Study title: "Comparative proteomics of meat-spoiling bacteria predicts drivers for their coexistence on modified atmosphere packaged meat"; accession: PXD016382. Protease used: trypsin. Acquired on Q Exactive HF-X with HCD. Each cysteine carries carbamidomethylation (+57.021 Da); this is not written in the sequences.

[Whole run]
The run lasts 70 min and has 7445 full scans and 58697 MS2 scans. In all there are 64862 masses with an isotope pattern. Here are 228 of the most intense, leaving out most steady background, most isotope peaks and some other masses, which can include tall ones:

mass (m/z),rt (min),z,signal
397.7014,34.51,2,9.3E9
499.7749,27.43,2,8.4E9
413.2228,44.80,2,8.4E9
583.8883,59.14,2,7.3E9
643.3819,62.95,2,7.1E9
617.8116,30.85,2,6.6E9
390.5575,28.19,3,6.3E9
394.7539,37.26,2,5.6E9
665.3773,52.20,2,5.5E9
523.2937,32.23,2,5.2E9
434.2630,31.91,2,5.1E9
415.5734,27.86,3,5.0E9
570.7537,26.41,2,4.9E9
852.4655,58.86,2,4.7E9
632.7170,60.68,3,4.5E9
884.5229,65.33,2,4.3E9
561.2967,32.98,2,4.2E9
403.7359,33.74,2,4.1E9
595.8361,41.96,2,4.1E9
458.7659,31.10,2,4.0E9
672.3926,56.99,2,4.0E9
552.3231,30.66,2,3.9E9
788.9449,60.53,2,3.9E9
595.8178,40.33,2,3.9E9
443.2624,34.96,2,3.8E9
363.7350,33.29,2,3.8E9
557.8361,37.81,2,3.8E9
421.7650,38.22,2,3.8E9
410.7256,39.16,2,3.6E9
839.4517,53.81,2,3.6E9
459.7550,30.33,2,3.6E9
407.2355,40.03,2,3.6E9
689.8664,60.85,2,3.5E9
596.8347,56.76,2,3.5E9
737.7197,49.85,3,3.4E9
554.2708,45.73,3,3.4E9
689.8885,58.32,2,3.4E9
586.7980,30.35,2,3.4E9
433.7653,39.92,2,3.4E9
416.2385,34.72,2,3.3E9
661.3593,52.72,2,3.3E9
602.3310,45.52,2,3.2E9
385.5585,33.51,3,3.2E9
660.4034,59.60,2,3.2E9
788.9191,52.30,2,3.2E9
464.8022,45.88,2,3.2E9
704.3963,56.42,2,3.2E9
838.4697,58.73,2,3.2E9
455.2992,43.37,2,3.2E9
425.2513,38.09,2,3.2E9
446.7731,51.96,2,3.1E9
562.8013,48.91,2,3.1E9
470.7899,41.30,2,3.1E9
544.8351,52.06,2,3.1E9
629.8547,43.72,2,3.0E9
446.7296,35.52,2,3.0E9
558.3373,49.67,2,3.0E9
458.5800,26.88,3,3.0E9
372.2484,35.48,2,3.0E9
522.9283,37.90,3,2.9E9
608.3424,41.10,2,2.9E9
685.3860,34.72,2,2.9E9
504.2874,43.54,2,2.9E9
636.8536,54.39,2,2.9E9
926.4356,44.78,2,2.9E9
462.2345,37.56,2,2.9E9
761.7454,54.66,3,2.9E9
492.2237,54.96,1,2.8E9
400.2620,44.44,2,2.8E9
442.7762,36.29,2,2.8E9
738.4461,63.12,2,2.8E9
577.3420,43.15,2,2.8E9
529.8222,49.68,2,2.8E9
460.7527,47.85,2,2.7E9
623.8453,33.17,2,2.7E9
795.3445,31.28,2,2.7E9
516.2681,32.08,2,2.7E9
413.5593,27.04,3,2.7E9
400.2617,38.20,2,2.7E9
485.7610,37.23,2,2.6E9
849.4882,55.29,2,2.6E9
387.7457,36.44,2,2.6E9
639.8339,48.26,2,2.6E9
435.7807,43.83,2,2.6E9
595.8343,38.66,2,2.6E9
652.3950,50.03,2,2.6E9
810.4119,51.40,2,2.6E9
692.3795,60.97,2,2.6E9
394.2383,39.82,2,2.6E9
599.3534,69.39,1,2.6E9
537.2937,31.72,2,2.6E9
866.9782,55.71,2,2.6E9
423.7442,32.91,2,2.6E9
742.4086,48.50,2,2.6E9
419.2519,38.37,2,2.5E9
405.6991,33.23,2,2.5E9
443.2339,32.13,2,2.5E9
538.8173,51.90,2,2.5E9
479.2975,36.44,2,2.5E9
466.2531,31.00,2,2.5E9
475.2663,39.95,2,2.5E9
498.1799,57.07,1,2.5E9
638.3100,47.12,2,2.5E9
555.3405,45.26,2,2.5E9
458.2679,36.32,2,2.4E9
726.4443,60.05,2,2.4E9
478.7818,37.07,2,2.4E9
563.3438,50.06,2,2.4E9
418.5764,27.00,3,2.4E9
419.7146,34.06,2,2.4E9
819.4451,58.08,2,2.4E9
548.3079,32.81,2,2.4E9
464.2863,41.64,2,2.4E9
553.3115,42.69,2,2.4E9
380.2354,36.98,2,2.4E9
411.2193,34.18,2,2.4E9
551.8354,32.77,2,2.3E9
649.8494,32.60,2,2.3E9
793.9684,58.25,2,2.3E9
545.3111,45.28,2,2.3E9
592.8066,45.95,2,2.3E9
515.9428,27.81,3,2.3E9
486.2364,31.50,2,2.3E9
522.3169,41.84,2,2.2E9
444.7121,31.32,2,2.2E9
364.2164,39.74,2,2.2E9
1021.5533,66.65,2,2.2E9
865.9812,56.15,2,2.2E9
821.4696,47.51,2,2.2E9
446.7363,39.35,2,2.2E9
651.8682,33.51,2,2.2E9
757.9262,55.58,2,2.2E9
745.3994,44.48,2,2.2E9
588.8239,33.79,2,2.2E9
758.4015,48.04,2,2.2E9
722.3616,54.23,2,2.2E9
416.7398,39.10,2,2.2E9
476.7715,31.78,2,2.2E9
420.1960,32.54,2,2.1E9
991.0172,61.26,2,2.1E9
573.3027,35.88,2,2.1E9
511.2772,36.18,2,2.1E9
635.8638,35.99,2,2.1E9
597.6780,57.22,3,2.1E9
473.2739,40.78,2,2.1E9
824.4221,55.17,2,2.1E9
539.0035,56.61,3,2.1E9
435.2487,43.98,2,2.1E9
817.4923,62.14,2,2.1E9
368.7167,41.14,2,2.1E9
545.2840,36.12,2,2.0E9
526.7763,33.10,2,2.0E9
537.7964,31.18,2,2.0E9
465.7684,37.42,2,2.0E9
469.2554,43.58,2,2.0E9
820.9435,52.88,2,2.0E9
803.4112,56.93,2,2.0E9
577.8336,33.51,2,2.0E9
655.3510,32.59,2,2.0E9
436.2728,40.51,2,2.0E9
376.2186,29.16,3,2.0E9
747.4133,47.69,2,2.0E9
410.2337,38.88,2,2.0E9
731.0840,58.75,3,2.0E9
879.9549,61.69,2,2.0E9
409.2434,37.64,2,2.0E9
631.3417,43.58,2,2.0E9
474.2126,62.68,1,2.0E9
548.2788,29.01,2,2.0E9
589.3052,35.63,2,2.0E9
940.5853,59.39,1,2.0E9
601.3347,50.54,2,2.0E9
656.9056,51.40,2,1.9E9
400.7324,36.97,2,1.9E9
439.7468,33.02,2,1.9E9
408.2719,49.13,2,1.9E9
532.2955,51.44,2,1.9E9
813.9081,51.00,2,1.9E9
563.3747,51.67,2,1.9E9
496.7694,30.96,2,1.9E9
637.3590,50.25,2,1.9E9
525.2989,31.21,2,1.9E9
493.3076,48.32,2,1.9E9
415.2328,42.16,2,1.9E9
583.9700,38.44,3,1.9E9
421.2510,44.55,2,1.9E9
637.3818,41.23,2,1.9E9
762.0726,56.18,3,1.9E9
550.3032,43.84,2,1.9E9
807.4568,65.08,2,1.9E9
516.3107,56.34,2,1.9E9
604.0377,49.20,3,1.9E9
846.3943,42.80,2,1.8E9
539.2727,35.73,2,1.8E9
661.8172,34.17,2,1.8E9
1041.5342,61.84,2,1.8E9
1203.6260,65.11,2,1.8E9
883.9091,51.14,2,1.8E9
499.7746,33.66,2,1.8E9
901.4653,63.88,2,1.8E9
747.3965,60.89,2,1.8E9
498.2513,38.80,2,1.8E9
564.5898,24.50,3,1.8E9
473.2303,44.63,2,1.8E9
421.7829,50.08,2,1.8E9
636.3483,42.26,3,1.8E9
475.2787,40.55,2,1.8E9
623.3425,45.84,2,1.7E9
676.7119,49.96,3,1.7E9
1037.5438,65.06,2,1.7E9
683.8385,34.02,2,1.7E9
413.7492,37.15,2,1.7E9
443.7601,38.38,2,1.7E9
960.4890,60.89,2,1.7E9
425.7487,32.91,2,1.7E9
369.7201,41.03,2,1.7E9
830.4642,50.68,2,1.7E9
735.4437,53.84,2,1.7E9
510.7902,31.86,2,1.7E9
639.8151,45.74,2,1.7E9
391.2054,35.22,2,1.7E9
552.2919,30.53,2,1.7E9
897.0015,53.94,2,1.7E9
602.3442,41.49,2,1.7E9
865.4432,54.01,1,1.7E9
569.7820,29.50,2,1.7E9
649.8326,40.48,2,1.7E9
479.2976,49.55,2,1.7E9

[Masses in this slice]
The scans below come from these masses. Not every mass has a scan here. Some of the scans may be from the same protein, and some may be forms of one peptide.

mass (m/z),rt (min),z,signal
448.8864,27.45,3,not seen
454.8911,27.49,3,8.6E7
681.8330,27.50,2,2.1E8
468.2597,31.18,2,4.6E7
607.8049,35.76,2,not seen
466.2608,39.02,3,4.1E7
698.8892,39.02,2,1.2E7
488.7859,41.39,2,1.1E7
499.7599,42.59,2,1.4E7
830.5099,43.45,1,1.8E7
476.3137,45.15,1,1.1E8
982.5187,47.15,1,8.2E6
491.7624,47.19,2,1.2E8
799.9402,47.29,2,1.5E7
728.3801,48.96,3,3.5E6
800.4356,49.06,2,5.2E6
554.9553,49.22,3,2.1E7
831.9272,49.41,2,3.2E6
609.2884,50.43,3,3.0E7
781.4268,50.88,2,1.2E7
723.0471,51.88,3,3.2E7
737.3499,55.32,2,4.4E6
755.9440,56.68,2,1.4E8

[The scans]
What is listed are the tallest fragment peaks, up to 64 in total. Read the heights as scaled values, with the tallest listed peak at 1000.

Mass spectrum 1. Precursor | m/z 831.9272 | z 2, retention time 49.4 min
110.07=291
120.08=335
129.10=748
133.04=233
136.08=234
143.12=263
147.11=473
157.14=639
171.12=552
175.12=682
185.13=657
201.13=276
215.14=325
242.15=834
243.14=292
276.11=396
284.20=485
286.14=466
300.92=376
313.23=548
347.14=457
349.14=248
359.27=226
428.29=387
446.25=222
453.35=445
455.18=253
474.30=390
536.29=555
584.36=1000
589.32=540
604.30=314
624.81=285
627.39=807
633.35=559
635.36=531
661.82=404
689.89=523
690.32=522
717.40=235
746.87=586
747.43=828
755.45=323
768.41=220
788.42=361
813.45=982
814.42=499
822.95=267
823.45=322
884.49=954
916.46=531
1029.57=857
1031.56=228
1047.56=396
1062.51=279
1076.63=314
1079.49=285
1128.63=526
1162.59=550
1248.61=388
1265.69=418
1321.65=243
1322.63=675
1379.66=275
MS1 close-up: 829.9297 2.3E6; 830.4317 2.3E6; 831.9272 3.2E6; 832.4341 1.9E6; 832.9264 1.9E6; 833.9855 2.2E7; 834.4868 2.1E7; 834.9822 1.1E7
Rank 1: AVIMGCFHYPAQLR 99%
Source protein: Probable septum site-determining protein MinC (minC, A0A291KD65)
Fragment ions: {"y5": 584.36, "y7": 884.49, "y6": 747.43, "y1": 175.12, "y12^2": 746.87, "b2": 171.12, "y11^2": 690.32, "b3": 284.20, "y10": 1248.61, "imm. F": 120.08, "imm. H": 110.07, "y10^2": 624.81, "b9": 1079.49, "y11": 1379.66, "a2": 143.12, "imm. Y": 136.08, "imm. C(cam)": 133.04, "y8": 1031.56}
Likely also present: AIGVCNYEQPLLER [z=2] - b2 185.13, b3 242.15, y5 627.39, y6 755.45, y8 1047.56, y10 1321.65

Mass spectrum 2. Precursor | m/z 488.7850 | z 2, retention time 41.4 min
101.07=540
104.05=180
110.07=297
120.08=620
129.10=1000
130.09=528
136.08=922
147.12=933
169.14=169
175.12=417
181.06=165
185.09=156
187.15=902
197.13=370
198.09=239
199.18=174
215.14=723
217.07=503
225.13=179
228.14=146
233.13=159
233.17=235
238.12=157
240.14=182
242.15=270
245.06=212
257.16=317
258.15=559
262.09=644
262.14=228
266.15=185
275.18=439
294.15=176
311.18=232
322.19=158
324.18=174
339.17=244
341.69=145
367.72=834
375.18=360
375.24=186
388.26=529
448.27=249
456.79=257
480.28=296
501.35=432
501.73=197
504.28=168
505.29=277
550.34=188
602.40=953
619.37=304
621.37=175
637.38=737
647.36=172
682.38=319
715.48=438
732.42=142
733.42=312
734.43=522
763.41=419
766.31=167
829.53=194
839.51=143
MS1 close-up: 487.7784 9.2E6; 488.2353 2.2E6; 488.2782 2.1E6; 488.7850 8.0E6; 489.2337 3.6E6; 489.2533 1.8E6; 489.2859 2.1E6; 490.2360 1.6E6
Rank 1: M[+15.9949]NLTLLQK 99%
Source protein: Global transcriptional regulator CodY (codY, A0A1D2KW56)
Fragment ions: {"y1-H2O": 129.10, "y5": 602.40, "y1": 147.12, "b2": 262.09, "y2-NH3": 258.15, "imm. Q": 101.07, "y3": 388.26, "y1-NH3": 130.09, "y2": 275.18, "y6": 715.48, "y4": 501.35, "b3": 375.18, "y2-H2O": 257.16, "parent-CH4SO^2": 456.79, "b2-CH4SO": 198.09, "b3-CH4SO": 311.18, "b2-NH3": 245.06, "y7": 829.53, "imm. M": 104.05}

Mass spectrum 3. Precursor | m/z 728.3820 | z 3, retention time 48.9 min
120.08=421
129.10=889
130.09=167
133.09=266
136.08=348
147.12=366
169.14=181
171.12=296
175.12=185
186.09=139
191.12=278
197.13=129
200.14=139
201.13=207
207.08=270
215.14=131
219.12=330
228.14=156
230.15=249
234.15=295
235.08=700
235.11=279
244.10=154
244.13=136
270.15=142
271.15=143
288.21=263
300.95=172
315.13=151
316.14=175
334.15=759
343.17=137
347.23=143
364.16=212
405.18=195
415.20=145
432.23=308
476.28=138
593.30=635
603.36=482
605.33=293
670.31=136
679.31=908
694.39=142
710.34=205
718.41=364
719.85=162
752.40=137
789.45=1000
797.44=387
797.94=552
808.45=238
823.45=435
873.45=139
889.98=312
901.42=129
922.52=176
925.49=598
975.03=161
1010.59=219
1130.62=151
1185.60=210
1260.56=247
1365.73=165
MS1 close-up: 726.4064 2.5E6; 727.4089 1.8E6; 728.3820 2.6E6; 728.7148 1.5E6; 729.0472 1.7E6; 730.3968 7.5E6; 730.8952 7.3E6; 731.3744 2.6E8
Rank 1: M[+15.9949]SVAYLDKENNIAIEELSK 99%
Source protein: Probable septum site-determining protein MinC (minC, A0A291KD65)
Fragment ions: {"y7": 789.45, "y1-H2O": 129.10, "b3": 334.15, "b2": 235.08, "y16^2": 925.49, "y1": 147.12, "y6": 718.41, "imm. Y": 136.08, "y15^2": 889.98, "y2": 234.15, "y5": 605.33, "a2": 207.08, "y14^2": 808.45, "b4": 405.18, "b3-H2O": 316.14, "y1-NH3": 130.09, "y17^2": 975.03, "y10": 1130.62, "y3": 347.23, "b3-CH4SO": 270.15, "y12^2": 694.39, "y4": 476.28}

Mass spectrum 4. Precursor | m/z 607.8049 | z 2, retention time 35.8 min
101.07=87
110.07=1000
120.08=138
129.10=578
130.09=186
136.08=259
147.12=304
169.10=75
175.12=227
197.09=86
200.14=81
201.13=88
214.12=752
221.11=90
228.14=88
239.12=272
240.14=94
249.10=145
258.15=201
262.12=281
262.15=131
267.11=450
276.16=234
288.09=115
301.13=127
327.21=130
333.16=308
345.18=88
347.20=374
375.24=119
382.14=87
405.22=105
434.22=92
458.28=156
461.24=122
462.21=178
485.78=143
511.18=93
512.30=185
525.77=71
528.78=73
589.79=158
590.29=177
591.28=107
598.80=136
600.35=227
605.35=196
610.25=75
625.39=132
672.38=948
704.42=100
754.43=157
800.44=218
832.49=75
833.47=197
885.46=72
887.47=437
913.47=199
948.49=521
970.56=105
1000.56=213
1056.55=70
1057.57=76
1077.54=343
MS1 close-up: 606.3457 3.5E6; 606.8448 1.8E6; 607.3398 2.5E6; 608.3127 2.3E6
Rank 1: HEDEVFPVSR 99%
Source protein: Probable septum site-determining protein MinC (minC, A0A291KD65)
Fragment ions: {"imm. H": 110.07, "y8": 948.49, "b2": 267.11, "y9": 1077.54, "a2": 239.12, "y1": 175.12, "y5": 605.35, "y4": 458.28, "b2-H2O": 249.10, "imm. F": 120.08, "parent-H2O^2": 598.80, "y2": 262.15, "y6": 704.42, "b4": 511.18, "b3": 382.14, "b5": 610.25}
Likely also present: VNLSQPAVTER [z=2] - b2 214.12, b3 327.21, y3 405.22, y6 672.38, y7 800.44, y8 887.47, y9 1000.56

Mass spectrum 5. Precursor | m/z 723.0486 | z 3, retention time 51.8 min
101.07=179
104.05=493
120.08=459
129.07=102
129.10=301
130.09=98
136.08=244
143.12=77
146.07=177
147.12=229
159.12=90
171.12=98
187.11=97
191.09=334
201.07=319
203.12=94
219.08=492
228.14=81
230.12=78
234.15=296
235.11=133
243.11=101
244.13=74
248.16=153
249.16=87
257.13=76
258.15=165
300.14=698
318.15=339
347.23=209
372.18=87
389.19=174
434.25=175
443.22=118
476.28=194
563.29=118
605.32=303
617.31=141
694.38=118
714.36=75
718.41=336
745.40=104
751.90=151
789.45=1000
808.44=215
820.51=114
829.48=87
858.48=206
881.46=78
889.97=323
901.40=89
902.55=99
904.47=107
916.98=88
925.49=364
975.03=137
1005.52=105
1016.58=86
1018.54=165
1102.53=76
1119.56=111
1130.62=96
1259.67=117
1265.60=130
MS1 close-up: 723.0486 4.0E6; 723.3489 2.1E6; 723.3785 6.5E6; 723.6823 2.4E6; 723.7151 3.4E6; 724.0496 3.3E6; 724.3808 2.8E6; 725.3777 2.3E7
Against scan 3, the neutral mass is about 16.00 Da lighter. The peaks in common include that scan's y6, y7, y10, y12^2, y14^2, y15^2, y16^2 and y17^2. Shifted by that mass: that scan's b2 to 219.08, b3 to 318.15, b4 to 389.19.
Rank 1: MSVAYLDKENNIAIEELSK 99%
Source protein: Probable septum site-determining protein MinC (minC, A0A291KD65)
Fragment ions: {"y7": 789.45, "b3-H2O": 300.14, "imm. M": 104.05, "b2": 219.08, "y16^2": 925.49, "b3": 318.15, "y6": 718.41, "a2": 191.09, "y15^2": 889.97, "b2-H2O": 201.07, "y5": 605.32, "y1-H2O": 129.10, "y2": 234.15, "imm. Y": 136.08, "y1": 147.12, "y14^2": 808.44, "y3": 347.23, "y4": 476.28, "b4": 389.19, "KE internal": 258.15, "y18^2": 1018.54, "y13^2": 751.90, "y17^2": 975.03, "AY internal": 235.11, "b11": 1265.60, "AIEE internal": 443.22, "y12^2": 694.38, "y11": 1259.67, "y1-NH3": 130.09, "VA internal": 171.12, "SV internal": 187.11, "y10": 1130.62, "SV-CO internal": 159.12, "y16-NH3^2": 916.98, "IEE internal": 372.18, "y9": 1016.58, "NI internal": 228.14, "y15-NH3^2": 881.46, "VA-CO internal": 143.12, "DK internal": 244.13}

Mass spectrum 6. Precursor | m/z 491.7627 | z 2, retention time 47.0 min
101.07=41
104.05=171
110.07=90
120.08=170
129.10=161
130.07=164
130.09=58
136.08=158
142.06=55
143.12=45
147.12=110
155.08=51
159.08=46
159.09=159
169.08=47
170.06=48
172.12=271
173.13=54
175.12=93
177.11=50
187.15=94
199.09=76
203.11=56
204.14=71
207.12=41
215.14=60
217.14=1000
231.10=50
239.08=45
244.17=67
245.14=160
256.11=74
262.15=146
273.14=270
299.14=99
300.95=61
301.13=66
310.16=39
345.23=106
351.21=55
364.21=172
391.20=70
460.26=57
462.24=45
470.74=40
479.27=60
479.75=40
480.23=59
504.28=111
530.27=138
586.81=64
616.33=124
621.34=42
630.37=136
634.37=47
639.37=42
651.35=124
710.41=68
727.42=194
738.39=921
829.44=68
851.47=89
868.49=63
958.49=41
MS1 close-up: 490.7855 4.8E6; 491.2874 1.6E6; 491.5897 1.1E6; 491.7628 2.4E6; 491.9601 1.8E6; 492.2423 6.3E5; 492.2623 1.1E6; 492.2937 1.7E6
Rank 1: MISFIESR 99%
Source protein: Global transcriptional regulator CodY (codY, A0A1D2KW56)
Fragment ions: {"a2": 217.14, "y6": 738.39, "imm. M": 104.05, "imm. F": 120.08, "b2": 245.14, "y2": 262.15, "y5": 651.35, "y4": 504.28, "y1": 175.12, "y7": 851.47, "y3": 391.20}
Likely also present: NWLTENVHQFGK [z=3] - y1 147.12, y2 204.14, b2 301.13, y3 351.21, y4 479.27, y5 616.33, y7 829.44, y8 958.49

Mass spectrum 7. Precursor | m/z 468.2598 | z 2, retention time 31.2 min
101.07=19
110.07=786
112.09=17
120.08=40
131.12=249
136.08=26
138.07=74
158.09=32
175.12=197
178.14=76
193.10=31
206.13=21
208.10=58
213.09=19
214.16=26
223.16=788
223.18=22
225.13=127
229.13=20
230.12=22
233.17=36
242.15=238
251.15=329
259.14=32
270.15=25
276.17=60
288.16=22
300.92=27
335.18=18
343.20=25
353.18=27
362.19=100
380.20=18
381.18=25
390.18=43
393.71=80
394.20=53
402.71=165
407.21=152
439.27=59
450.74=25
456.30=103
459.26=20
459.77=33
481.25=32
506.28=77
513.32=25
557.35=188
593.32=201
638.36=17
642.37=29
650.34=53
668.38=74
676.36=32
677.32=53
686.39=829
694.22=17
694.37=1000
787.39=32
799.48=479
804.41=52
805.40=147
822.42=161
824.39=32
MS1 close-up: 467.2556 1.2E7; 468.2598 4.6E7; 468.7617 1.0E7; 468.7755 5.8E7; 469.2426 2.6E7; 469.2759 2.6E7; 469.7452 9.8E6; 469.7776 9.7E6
Rank 1: IQTSVMTR 99%
Source protein: Probable septum site-determining protein MinC (minC, A0A291KD65)
Fragment ions: {"y6": 694.37, "b2": 242.15, "y5": 593.32, "y1": 175.12, "y7-H2O^2": 402.71, "y7": 822.42, "y3": 407.21, "y7-NH3": 805.40, "b2-NH3": 225.13, "y4": 506.28, "y2": 276.17, "y7-H2O": 804.41, "y3-NH3": 390.18, "y2-NH3": 259.14, "y1-NH3": 158.09, "y6-H2O": 676.36, "a2": 214.16, "b3": 343.20, "y5-H2O^2": 288.16, "parent-H2O^2": 459.26, "imm. Q": 101.07, "imm. R-NH3": 112.09}
Likely also present: HIETPLAR [z=2] - b2 251.15, b3 380.20, y4 456.30, b4 481.25, y5 557.35, y6 686.39, y7 799.48

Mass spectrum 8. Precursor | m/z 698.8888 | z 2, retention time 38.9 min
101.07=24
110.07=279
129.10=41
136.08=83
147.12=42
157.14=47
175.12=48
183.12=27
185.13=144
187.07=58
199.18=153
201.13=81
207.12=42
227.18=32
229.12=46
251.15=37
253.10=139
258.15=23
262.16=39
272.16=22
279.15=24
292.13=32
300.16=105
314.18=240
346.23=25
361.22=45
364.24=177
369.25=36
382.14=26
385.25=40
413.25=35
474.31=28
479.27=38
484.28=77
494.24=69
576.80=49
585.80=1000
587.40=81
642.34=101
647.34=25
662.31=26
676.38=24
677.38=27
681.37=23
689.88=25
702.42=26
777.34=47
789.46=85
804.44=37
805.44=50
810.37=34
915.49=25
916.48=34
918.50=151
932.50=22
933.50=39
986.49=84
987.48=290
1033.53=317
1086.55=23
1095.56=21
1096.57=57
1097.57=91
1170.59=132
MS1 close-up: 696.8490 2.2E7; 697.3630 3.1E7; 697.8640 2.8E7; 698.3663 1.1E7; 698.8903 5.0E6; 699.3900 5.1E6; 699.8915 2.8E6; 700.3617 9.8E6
Rank 1: IIHDESDLIVSR 99%
Source protein: Probable septum site-determining protein MinC (minC, A0A291KD65)
Fragment ions: {"y10^2": 585.80, "y9": 1033.53, "imm. H": 110.07, "b3": 364.24, "a2": 199.18, "y8": 918.50, "HD internal": 253.10, "y10": 1170.59, "y11^2": 642.34, "y7": 789.46, "y5": 587.40, "DL-CO internal": 201.13, "y10-H2O^2": 576.80, "y1": 175.12, "DL internal": 229.12, "y3": 361.22, "y2": 262.16, "b4": 479.27, "IH internal": 251.15, "b7": 810.37, "b2": 227.18, "y4": 474.31, "HDE internal": 382.14, "y6": 702.42, "parent-H2O^2": 689.88, "b3-H2O": 346.23}
Likely also present: IAEVPLNEEEQK [z=2] - y1 147.12, b2 185.13, b3 314.18, b4 413.25, y5 662.31, y8 986.49

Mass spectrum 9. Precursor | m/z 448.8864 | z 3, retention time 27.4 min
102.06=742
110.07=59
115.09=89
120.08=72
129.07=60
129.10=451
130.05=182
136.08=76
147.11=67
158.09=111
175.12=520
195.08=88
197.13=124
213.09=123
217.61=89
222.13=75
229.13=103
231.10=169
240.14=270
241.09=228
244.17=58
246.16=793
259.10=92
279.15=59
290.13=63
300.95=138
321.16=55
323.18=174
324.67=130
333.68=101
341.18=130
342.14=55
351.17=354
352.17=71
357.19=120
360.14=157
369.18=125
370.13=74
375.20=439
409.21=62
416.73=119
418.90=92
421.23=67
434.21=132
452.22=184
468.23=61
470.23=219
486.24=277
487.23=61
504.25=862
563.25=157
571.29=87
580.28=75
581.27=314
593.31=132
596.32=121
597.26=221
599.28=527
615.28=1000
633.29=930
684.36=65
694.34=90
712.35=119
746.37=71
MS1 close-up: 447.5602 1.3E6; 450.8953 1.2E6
Rank 1: E[-18.0106]KTEEIEEEAR 50%; alternatively EKT[-18.0106]EEIEEEAR 35%
The peaks do not settle the modification site.
Source protein: Global transcriptional regulator CodY (codY, A0A1D2KW56)
Fragment ions, taking the likeliest candidate: {"y5-H2O": 615.28, "y5": 633.29, "y4": 504.25, "y2": 246.16, "imm. E": 102.06, "b5": 599.28, "y1": 175.12, "y3": 375.20, "b5-H2O": 581.27, "y4-H2O": 486.24, "b2": 240.14, "EE-H2O internal": 241.09, "b4": 470.23, "b4-H2O": 452.22, "b3-H2O": 323.18, "TE internal": 231.10, "TEE internal": 360.14, "b3": 341.18, "TE-H2O internal": 213.09, "y3-H2O": 357.19, "b6": 712.35, "y1-NH3": 158.09, "y2-NH3": 229.13, "EE internal": 259.10, "b2-H2O": 222.13, "a6": 684.36, "TEE-H2O internal": 342.14}

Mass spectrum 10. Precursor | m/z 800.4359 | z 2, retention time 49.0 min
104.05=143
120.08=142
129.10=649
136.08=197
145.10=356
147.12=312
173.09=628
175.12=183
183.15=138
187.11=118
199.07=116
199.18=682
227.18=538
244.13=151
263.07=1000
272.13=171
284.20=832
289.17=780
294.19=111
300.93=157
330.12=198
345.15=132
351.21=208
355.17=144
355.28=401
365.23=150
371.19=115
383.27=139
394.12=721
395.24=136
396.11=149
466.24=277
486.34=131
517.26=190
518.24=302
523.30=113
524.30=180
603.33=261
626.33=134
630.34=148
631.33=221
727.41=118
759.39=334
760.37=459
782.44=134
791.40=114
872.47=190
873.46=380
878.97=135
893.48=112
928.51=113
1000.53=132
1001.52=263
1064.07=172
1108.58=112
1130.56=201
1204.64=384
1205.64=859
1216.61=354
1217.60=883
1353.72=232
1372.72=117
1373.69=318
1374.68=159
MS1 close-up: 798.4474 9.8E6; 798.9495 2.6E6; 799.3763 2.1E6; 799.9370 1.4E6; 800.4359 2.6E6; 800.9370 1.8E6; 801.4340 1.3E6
Rank 1: LLGVSEQIEINN[+0.9840]NR 90%
Source protein: Global transcriptional regulator CodY (codY, A0A1D2KW56)
Fragment ions: {"y10": 1217.60, "b3": 284.20, "y2": 289.17, "a2": 199.18, "b2": 227.18, "y6": 760.37, "a4": 355.28, "y7": 873.46, "y12": 1373.69, "y4": 518.24, "y8": 1001.52, "y5": 631.33, "y9": 1130.56, "y1": 175.12, "GVS internal": 244.13, "b4": 383.27, "SEQ internal": 345.15, "b7": 727.41, "EQI internal": 371.19}

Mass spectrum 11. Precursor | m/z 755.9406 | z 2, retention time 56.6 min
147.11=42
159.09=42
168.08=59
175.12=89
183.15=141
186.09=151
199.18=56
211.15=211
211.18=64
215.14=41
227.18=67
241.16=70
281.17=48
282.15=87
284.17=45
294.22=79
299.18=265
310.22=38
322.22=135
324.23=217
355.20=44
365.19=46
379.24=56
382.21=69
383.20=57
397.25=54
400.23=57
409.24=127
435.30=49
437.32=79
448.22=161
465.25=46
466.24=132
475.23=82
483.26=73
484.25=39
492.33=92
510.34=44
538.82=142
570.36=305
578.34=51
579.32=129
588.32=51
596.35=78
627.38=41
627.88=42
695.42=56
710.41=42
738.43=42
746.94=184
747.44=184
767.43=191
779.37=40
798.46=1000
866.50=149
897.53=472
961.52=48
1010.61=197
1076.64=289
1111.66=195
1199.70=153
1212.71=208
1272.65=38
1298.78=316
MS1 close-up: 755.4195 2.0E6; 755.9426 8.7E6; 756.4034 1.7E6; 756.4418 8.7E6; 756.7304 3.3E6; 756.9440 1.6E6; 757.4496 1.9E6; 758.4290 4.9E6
Rank 1: QGLTTIVPIIGGGER 90%
Source protein: Global transcriptional regulator CodY (codY, A0A1D2KW56)
Fragment ions: {"y8": 798.46, "y9": 897.53, "b3": 299.18, "PII internal": 324.23, "PI internal": 211.15, "y12": 1212.71, "y10": 1010.61, "y11": 1111.66, "parent-H2O^2+i": 747.44, "parent-H2O^2": 746.94, "b2": 186.09, "PI-CO internal": 183.15, "y1": 175.12, "b3-NH3": 282.15, "y5": 475.23, "b6-H2O": 596.35, "b5-H2O": 483.26, "b4-H2O": 382.21, "II internal": 227.18, "b2-H2O": 168.08, "b4-NH3": 383.20, "b4": 400.23, "b7-H2O": 695.42, "II-CO internal": 199.18, "y6": 588.32, "b3-H2O": 281.17, "LT internal": 215.14, "IVP internal": 310.22}

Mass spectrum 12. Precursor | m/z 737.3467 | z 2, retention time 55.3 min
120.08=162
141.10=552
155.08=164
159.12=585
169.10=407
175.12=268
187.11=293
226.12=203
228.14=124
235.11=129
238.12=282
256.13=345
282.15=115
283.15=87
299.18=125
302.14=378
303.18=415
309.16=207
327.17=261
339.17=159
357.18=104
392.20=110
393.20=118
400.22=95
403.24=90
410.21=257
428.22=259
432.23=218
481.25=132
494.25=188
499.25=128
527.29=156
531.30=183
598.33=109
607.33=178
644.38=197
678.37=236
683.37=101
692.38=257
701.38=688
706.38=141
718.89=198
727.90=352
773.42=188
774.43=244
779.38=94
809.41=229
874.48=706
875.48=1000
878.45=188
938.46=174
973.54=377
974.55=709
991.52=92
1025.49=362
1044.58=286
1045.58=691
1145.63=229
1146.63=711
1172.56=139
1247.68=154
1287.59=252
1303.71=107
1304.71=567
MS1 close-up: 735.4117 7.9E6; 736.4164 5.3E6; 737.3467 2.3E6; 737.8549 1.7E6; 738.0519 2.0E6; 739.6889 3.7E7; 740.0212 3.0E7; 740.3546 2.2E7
Rank 1: SVDFSEMALTMSR 99%
Source protein: Global transcriptional regulator CodY (codY, A0A1D2KW56)
Fragment ions: {"a2": 159.12, "b2-H2O": 169.10, "b3": 302.14, "y9": 1025.49, "b2": 187.11, "y1": 175.12, "y11": 1287.59, "y6": 678.37, "y7": 809.41, "y4": 494.25, "y5": 607.33, "y8": 938.46, "imm. F": 120.08, "y10": 1172.56, "y3": 393.20}

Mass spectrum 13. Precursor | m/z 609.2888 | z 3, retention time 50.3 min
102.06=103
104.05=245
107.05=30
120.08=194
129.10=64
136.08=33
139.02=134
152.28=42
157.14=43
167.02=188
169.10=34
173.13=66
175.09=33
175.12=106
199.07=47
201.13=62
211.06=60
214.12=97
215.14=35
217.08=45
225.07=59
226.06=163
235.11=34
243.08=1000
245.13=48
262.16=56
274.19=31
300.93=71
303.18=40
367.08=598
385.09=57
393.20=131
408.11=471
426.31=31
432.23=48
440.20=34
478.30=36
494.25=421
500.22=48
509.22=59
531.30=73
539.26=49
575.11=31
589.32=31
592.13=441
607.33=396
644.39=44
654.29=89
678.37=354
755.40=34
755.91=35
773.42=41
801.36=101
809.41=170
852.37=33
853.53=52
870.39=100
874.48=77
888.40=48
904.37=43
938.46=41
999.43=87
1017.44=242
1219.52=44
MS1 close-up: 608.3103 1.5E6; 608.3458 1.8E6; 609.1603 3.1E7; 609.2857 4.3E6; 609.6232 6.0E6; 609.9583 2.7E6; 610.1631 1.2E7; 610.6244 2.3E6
Relative to scan 12, this peptide measures about 352.17 Da heavier. The peaks in common include that scan's y1, y3, y4, y5, y6, y7 and y8. Shifted by that mass: that scan's b3 to 654.29 (b7 here).
Rank 1: SAGHSVDFSEMALTMSR 99%
Source protein: Global transcriptional regulator CodY (codY, A0A1D2KW56)
Fragment ions: {"y4": 494.25, "y5": 607.33, "y6": 678.37, "imm. M": 104.05, "b10": 1017.44, "imm. F": 120.08, "y7": 809.41, "y3": 393.20, "y1": 175.12, "imm. E": 102.06, "b8": 801.36, "b9-H2O": 870.39, "b7": 654.29, "b10-H2O": 999.43, "b10^2": 509.22, "y2": 262.16, "b6": 539.26, "y2-NH3": 245.13, "b9": 888.40, "b10-H2O^2": 500.22, "b12": 1219.52, "y8": 938.46, "b5": 440.20, "y5-H2O": 589.32}
Likely also present: KLLAPGTTAVTELVEQR [z=3] - y2 303.18, b4 426.31, y3 432.23, y4 531.30, y6 773.42, b9 853.53, y7 874.48

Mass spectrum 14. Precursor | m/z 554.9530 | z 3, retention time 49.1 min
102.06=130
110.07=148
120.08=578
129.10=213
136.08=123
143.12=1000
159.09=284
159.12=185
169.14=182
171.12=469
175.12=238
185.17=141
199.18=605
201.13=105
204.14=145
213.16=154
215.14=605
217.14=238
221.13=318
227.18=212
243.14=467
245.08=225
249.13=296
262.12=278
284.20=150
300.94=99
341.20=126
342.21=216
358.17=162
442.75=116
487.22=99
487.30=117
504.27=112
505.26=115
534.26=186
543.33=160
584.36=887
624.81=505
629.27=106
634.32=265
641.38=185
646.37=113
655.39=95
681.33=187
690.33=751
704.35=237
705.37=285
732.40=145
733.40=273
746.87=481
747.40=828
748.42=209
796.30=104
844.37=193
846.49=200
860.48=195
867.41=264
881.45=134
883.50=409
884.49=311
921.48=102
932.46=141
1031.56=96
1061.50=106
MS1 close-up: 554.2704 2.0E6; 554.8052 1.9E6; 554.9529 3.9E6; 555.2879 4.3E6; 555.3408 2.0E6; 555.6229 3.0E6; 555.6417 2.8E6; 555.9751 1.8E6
Same neutral mass as scan 1, at another charge and at about the same time. The peaks in common include that scan's b3, y1, y5, y7, y8, y10^2, y11^2 and y12^2.
Rank 1: AVIMGCFHYPAQLR 99%
Source protein: Probable septum site-determining protein MinC (minC, A0A291KD65)
Fragment ions: {"a2": 143.12, "y5": 584.36, "y11^2": 690.33, "imm. F": 120.08, "y10^2": 624.81, "y12^2": 746.87, "b2": 171.12, "y7": 884.49, "y1": 175.12, "b3": 284.20, "imm. H": 110.07, "imm. Y": 136.08, "y7^2": 442.75, "y8": 1031.56}
Likely also present: IEDELEDLAEYHGK [z=3] - y2 204.14, b2 243.14, y3 341.20, b3 358.17, y4 504.27, y6 704.35, b7 844.37, y8 932.46, y9 1061.50

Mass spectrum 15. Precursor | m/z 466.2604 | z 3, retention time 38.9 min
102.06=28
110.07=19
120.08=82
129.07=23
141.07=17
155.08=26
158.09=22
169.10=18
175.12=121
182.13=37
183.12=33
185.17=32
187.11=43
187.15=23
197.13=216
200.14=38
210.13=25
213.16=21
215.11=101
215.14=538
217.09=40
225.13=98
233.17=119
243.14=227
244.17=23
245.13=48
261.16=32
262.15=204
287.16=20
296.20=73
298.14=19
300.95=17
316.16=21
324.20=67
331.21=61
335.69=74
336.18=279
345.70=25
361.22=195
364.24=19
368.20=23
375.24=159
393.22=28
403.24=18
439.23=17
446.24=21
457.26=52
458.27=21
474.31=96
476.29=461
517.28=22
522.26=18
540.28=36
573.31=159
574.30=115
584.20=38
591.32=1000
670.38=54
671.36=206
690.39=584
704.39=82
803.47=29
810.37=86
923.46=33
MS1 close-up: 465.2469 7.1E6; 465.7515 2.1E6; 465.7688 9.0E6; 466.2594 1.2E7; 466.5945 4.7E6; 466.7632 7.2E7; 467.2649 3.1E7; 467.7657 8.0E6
Same neutral mass as scan 8, at another charge and at about the same time. Recurring here: scan 8's b3, b7, y1, y2, y3 and y4.
Rank 1: IIHDESDLIVSR 90%
Source protein: Probable septum site-determining protein MinC (minC, A0A291KD65)
Fragment ions: {"y2": 262.15, "y3": 361.22, "y1": 175.12, "y4": 474.31, "b7": 810.37, "y2-NH3": 245.13, "b8": 923.46, "imm. E": 102.06, "y1-NH3": 158.09, "imm. H": 110.07, "b3": 364.24}
Likely also present: ELVDTLSR [z=2] - b2 243.14, y3 375.24, y4 476.29, y5 591.32, y6 690.39, y7 803.47

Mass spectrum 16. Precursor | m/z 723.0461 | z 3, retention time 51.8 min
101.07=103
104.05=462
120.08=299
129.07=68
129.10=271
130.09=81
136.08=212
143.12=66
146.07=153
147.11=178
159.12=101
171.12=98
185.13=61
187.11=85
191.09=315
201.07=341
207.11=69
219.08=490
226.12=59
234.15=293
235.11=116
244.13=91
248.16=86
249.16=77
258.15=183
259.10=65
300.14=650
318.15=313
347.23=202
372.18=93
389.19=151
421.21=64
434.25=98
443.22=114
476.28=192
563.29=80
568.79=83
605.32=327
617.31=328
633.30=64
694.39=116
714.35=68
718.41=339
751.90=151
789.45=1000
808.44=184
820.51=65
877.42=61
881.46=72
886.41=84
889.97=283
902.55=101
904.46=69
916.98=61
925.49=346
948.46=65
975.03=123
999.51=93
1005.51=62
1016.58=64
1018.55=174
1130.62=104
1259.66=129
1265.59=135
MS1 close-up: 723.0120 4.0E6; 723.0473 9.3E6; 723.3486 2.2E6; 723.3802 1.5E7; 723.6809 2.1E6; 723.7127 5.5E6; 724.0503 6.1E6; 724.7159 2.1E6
The same precursor as scan 5 and at about the same time. The peaks in common include that scan's y11, y12^2, y13^2, y14^2, y15^2, y16^2, y17^2 and y18^2.
Rank 1: MSVAYLDKENNIAIEELSK 99%
Source protein: Probable septum site-determining protein MinC (minC, A0A291KD65)
Fragment ions: {"y7": 789.45, "b3-H2O": 300.14, "b2": 219.08, "imm. M": 104.05, "y16^2": 925.49, "b2-H2O": 201.07, "y6": 718.41, "y5": 605.32, "a2": 191.09, "b3": 318.15, "y2": 234.15, "y15^2": 889.97, "y1-H2O": 129.10, "imm. Y": 136.08, "y3": 347.23, "y4": 476.28, "y14^2": 808.44, "KE internal": 258.15, "y1": 147.11, "y18^2": 1018.55, "y13^2": 751.90, "b4": 389.19, "b11": 1265.59, "y11": 1259.66, "y17^2": 975.03, "y12^2": 694.39, "AIEE internal": 443.22, "y10": 1130.62, "SV-CO internal": 159.12, "VA internal": 171.12, "IEE internal": 372.18, "DK internal": 244.13, "SV internal": 187.11, "y1-NH3": 130.09, "y15-NH3^2": 881.46, "VA-CO internal": 143.12, "EE internal": 259.10, "SVAY internal": 421.21, "y9": 1016.58, "b11^2": 633.30, "IA internal": 185.13, "y16-NH3^2": 916.98}

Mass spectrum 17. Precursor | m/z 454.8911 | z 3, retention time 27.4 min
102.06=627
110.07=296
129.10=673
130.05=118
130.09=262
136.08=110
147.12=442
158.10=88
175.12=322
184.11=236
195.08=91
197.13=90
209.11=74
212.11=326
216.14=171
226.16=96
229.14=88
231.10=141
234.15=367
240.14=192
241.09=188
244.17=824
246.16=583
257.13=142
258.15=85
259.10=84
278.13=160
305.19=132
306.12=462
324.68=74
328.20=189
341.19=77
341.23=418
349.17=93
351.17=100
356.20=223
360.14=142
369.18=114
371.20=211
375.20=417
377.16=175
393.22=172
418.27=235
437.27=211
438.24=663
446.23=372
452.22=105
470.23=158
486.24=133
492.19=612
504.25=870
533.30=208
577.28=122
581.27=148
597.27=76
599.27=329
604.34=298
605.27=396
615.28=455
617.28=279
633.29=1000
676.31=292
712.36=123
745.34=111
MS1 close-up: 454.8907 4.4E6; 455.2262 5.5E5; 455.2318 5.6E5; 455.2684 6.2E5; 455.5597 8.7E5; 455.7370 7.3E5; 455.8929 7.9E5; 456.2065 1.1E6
Rank 1: EKTEEIEEEAR 99%
Source protein: Global transcriptional regulator CodY (codY, A0A1D2KW56)
Fragment ions: {"y5": 633.29, "y4": 504.25, "a1": 102.06, "y2": 246.16, "y5-H2O": 615.28, "y3": 375.20, "b5-H2O": 599.27, "y1": 175.12, "b5": 617.28, "b2-H2O": 240.14, "b4-H2O": 470.23, "TEE internal": 360.14, "y4-H2O": 486.24, "b6-H2O": 712.36, "y1-NH3": 158.10, "y2-NH3": 229.14, "b2": 258.15, "b3-H2O": 341.19}

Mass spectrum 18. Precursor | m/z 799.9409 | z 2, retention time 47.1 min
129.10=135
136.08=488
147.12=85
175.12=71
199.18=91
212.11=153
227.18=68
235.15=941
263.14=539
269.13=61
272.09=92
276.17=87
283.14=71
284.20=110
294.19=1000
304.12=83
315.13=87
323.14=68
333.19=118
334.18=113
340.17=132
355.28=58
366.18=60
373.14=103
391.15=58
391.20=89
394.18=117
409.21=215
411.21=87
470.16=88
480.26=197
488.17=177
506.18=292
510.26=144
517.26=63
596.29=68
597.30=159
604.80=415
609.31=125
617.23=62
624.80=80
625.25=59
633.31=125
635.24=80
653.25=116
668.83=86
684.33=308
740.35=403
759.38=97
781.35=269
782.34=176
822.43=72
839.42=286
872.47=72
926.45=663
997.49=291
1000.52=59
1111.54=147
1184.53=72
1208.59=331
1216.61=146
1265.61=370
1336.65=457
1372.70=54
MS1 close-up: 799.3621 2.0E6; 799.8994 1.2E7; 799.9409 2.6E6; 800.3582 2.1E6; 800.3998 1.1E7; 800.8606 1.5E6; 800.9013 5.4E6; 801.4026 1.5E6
Against scan 10, this peptide measures about 0.99 Da lighter. The peaks in common include scan 10's b2, b3 and y1. Shifted by that mass: that scan's y4 to 517.26, y6 to 759.38, y7 to 872.47, y8 to 1000.52, y10 to 1216.61.
Rank 1: LLGVSEQIEINNNR 90%
Source protein: Global transcriptional regulator CodY (codY, A0A1D2KW56)
Fragment ions: {"y10": 1216.61, "b3": 284.20, "y6": 759.38, "a2": 199.18, "y7": 872.47, "y1": 175.12, "b2": 227.18, "y4": 517.26, "y8": 1000.52, "y12": 1372.70}
Likely also present: YVAGPNASVMEFGTR [z=2] - b2 263.14, y3 333.19, b3 334.18, b4 391.20, y4 480.26, y5 609.31, y6 740.35, y7 839.42, y8 926.45, y9 997.49, y10 1111.54, y11 1208.59, y12 1265.61, y13 1336.65

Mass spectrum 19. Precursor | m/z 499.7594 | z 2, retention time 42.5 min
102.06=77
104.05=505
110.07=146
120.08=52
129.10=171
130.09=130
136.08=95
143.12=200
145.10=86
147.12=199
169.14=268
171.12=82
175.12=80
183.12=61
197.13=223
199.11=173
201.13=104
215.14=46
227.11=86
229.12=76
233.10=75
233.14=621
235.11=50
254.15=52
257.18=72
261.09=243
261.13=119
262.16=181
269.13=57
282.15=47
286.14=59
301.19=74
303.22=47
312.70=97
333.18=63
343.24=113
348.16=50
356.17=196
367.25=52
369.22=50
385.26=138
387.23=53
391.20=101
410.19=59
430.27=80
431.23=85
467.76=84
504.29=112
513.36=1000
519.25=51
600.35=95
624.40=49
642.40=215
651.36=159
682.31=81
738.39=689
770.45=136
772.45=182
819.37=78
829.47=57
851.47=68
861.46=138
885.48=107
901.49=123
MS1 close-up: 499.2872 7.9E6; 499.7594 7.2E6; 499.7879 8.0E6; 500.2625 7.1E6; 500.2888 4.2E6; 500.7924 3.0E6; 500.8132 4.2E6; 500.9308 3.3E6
Relative to scan 6, the neutral mass is about 15.99 Da heavier. Recurring here: scan 6's y1, y2, y3, y4, y5, y6 and y7. Shifted by that mass: scan 6's b2 to 261.13.
Rank 1: M[+15.9949]ISFIESR 99%
Source protein: Global transcriptional regulator CodY (codY, A0A1D2KW56)
Fragment ions: {"y6": 738.39, "a2": 233.14, "imm. M": 104.05, "b2-CH4SO": 197.13, "y2": 262.16, "y5": 651.36, "b2": 261.13, "y4": 504.29, "y3": 391.20, "parent-CH4SO^2": 467.76, "y1": 175.12, "imm. E": 102.06, "y7": 851.47, "imm. F": 120.08, "b3": 348.16}

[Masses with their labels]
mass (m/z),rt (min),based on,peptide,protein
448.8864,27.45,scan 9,E[-18.0106]KTEEIEEEAR (site uncertain),codY
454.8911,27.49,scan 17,EKTEEIEEEAR,codY
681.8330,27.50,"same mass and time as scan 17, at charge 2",EKTEEIEEEAR,codY
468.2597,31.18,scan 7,IQTSVMTR,minC
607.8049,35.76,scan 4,HEDEVFPVSR,minC
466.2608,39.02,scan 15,IIHDESDLIVSR,minC
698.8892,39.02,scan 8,IIHDESDLIVSR,minC
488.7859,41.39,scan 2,M[+15.9949]NLTLLQK,codY
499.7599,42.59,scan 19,M[+15.9949]ISFIESR,codY
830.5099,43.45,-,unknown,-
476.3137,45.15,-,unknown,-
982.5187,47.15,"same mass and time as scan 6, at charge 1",MISFIESR,codY
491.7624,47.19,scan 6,MISFIESR,codY
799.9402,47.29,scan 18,LLGVSEQIEINNNR,codY
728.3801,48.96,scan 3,M[+15.9949]SVAYLDKENNIAIEELSK,minC
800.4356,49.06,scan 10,LLGVSEQIEINN[+0.9840]NR,codY
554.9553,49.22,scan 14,AVIMGCFHYPAQLR,minC
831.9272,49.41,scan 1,AVIMGCFHYPAQLR,minC
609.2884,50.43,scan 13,SAGHSVDFSEMALTMSR,codY
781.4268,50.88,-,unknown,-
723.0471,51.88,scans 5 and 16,MSVAYLDKENNIAIEELSK,minC
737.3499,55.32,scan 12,SVDFSEMALTMSR,codY
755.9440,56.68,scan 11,QGLTTIVPIIGGGER,codY

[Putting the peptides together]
- Scans 1, 3, 4, 5, 7, 8, 14, 15 and 16: 5 peptides of Probable septum site-determining protein MinC (minC, A0A291KD65). These scans cover residues 74-93, 101-110, 162-175 and 195-213 of its 228 residues.
- Scans 2, 6, 9, 10, 11, 12, 13, 17, 18 and 19: 7 peptides of Global transcriptional regulator CodY (codY, A0A1D2KW56). These scans cover residues 1-8, 19-35, 50-71, 110-124 and 159-169 of its 260 residues.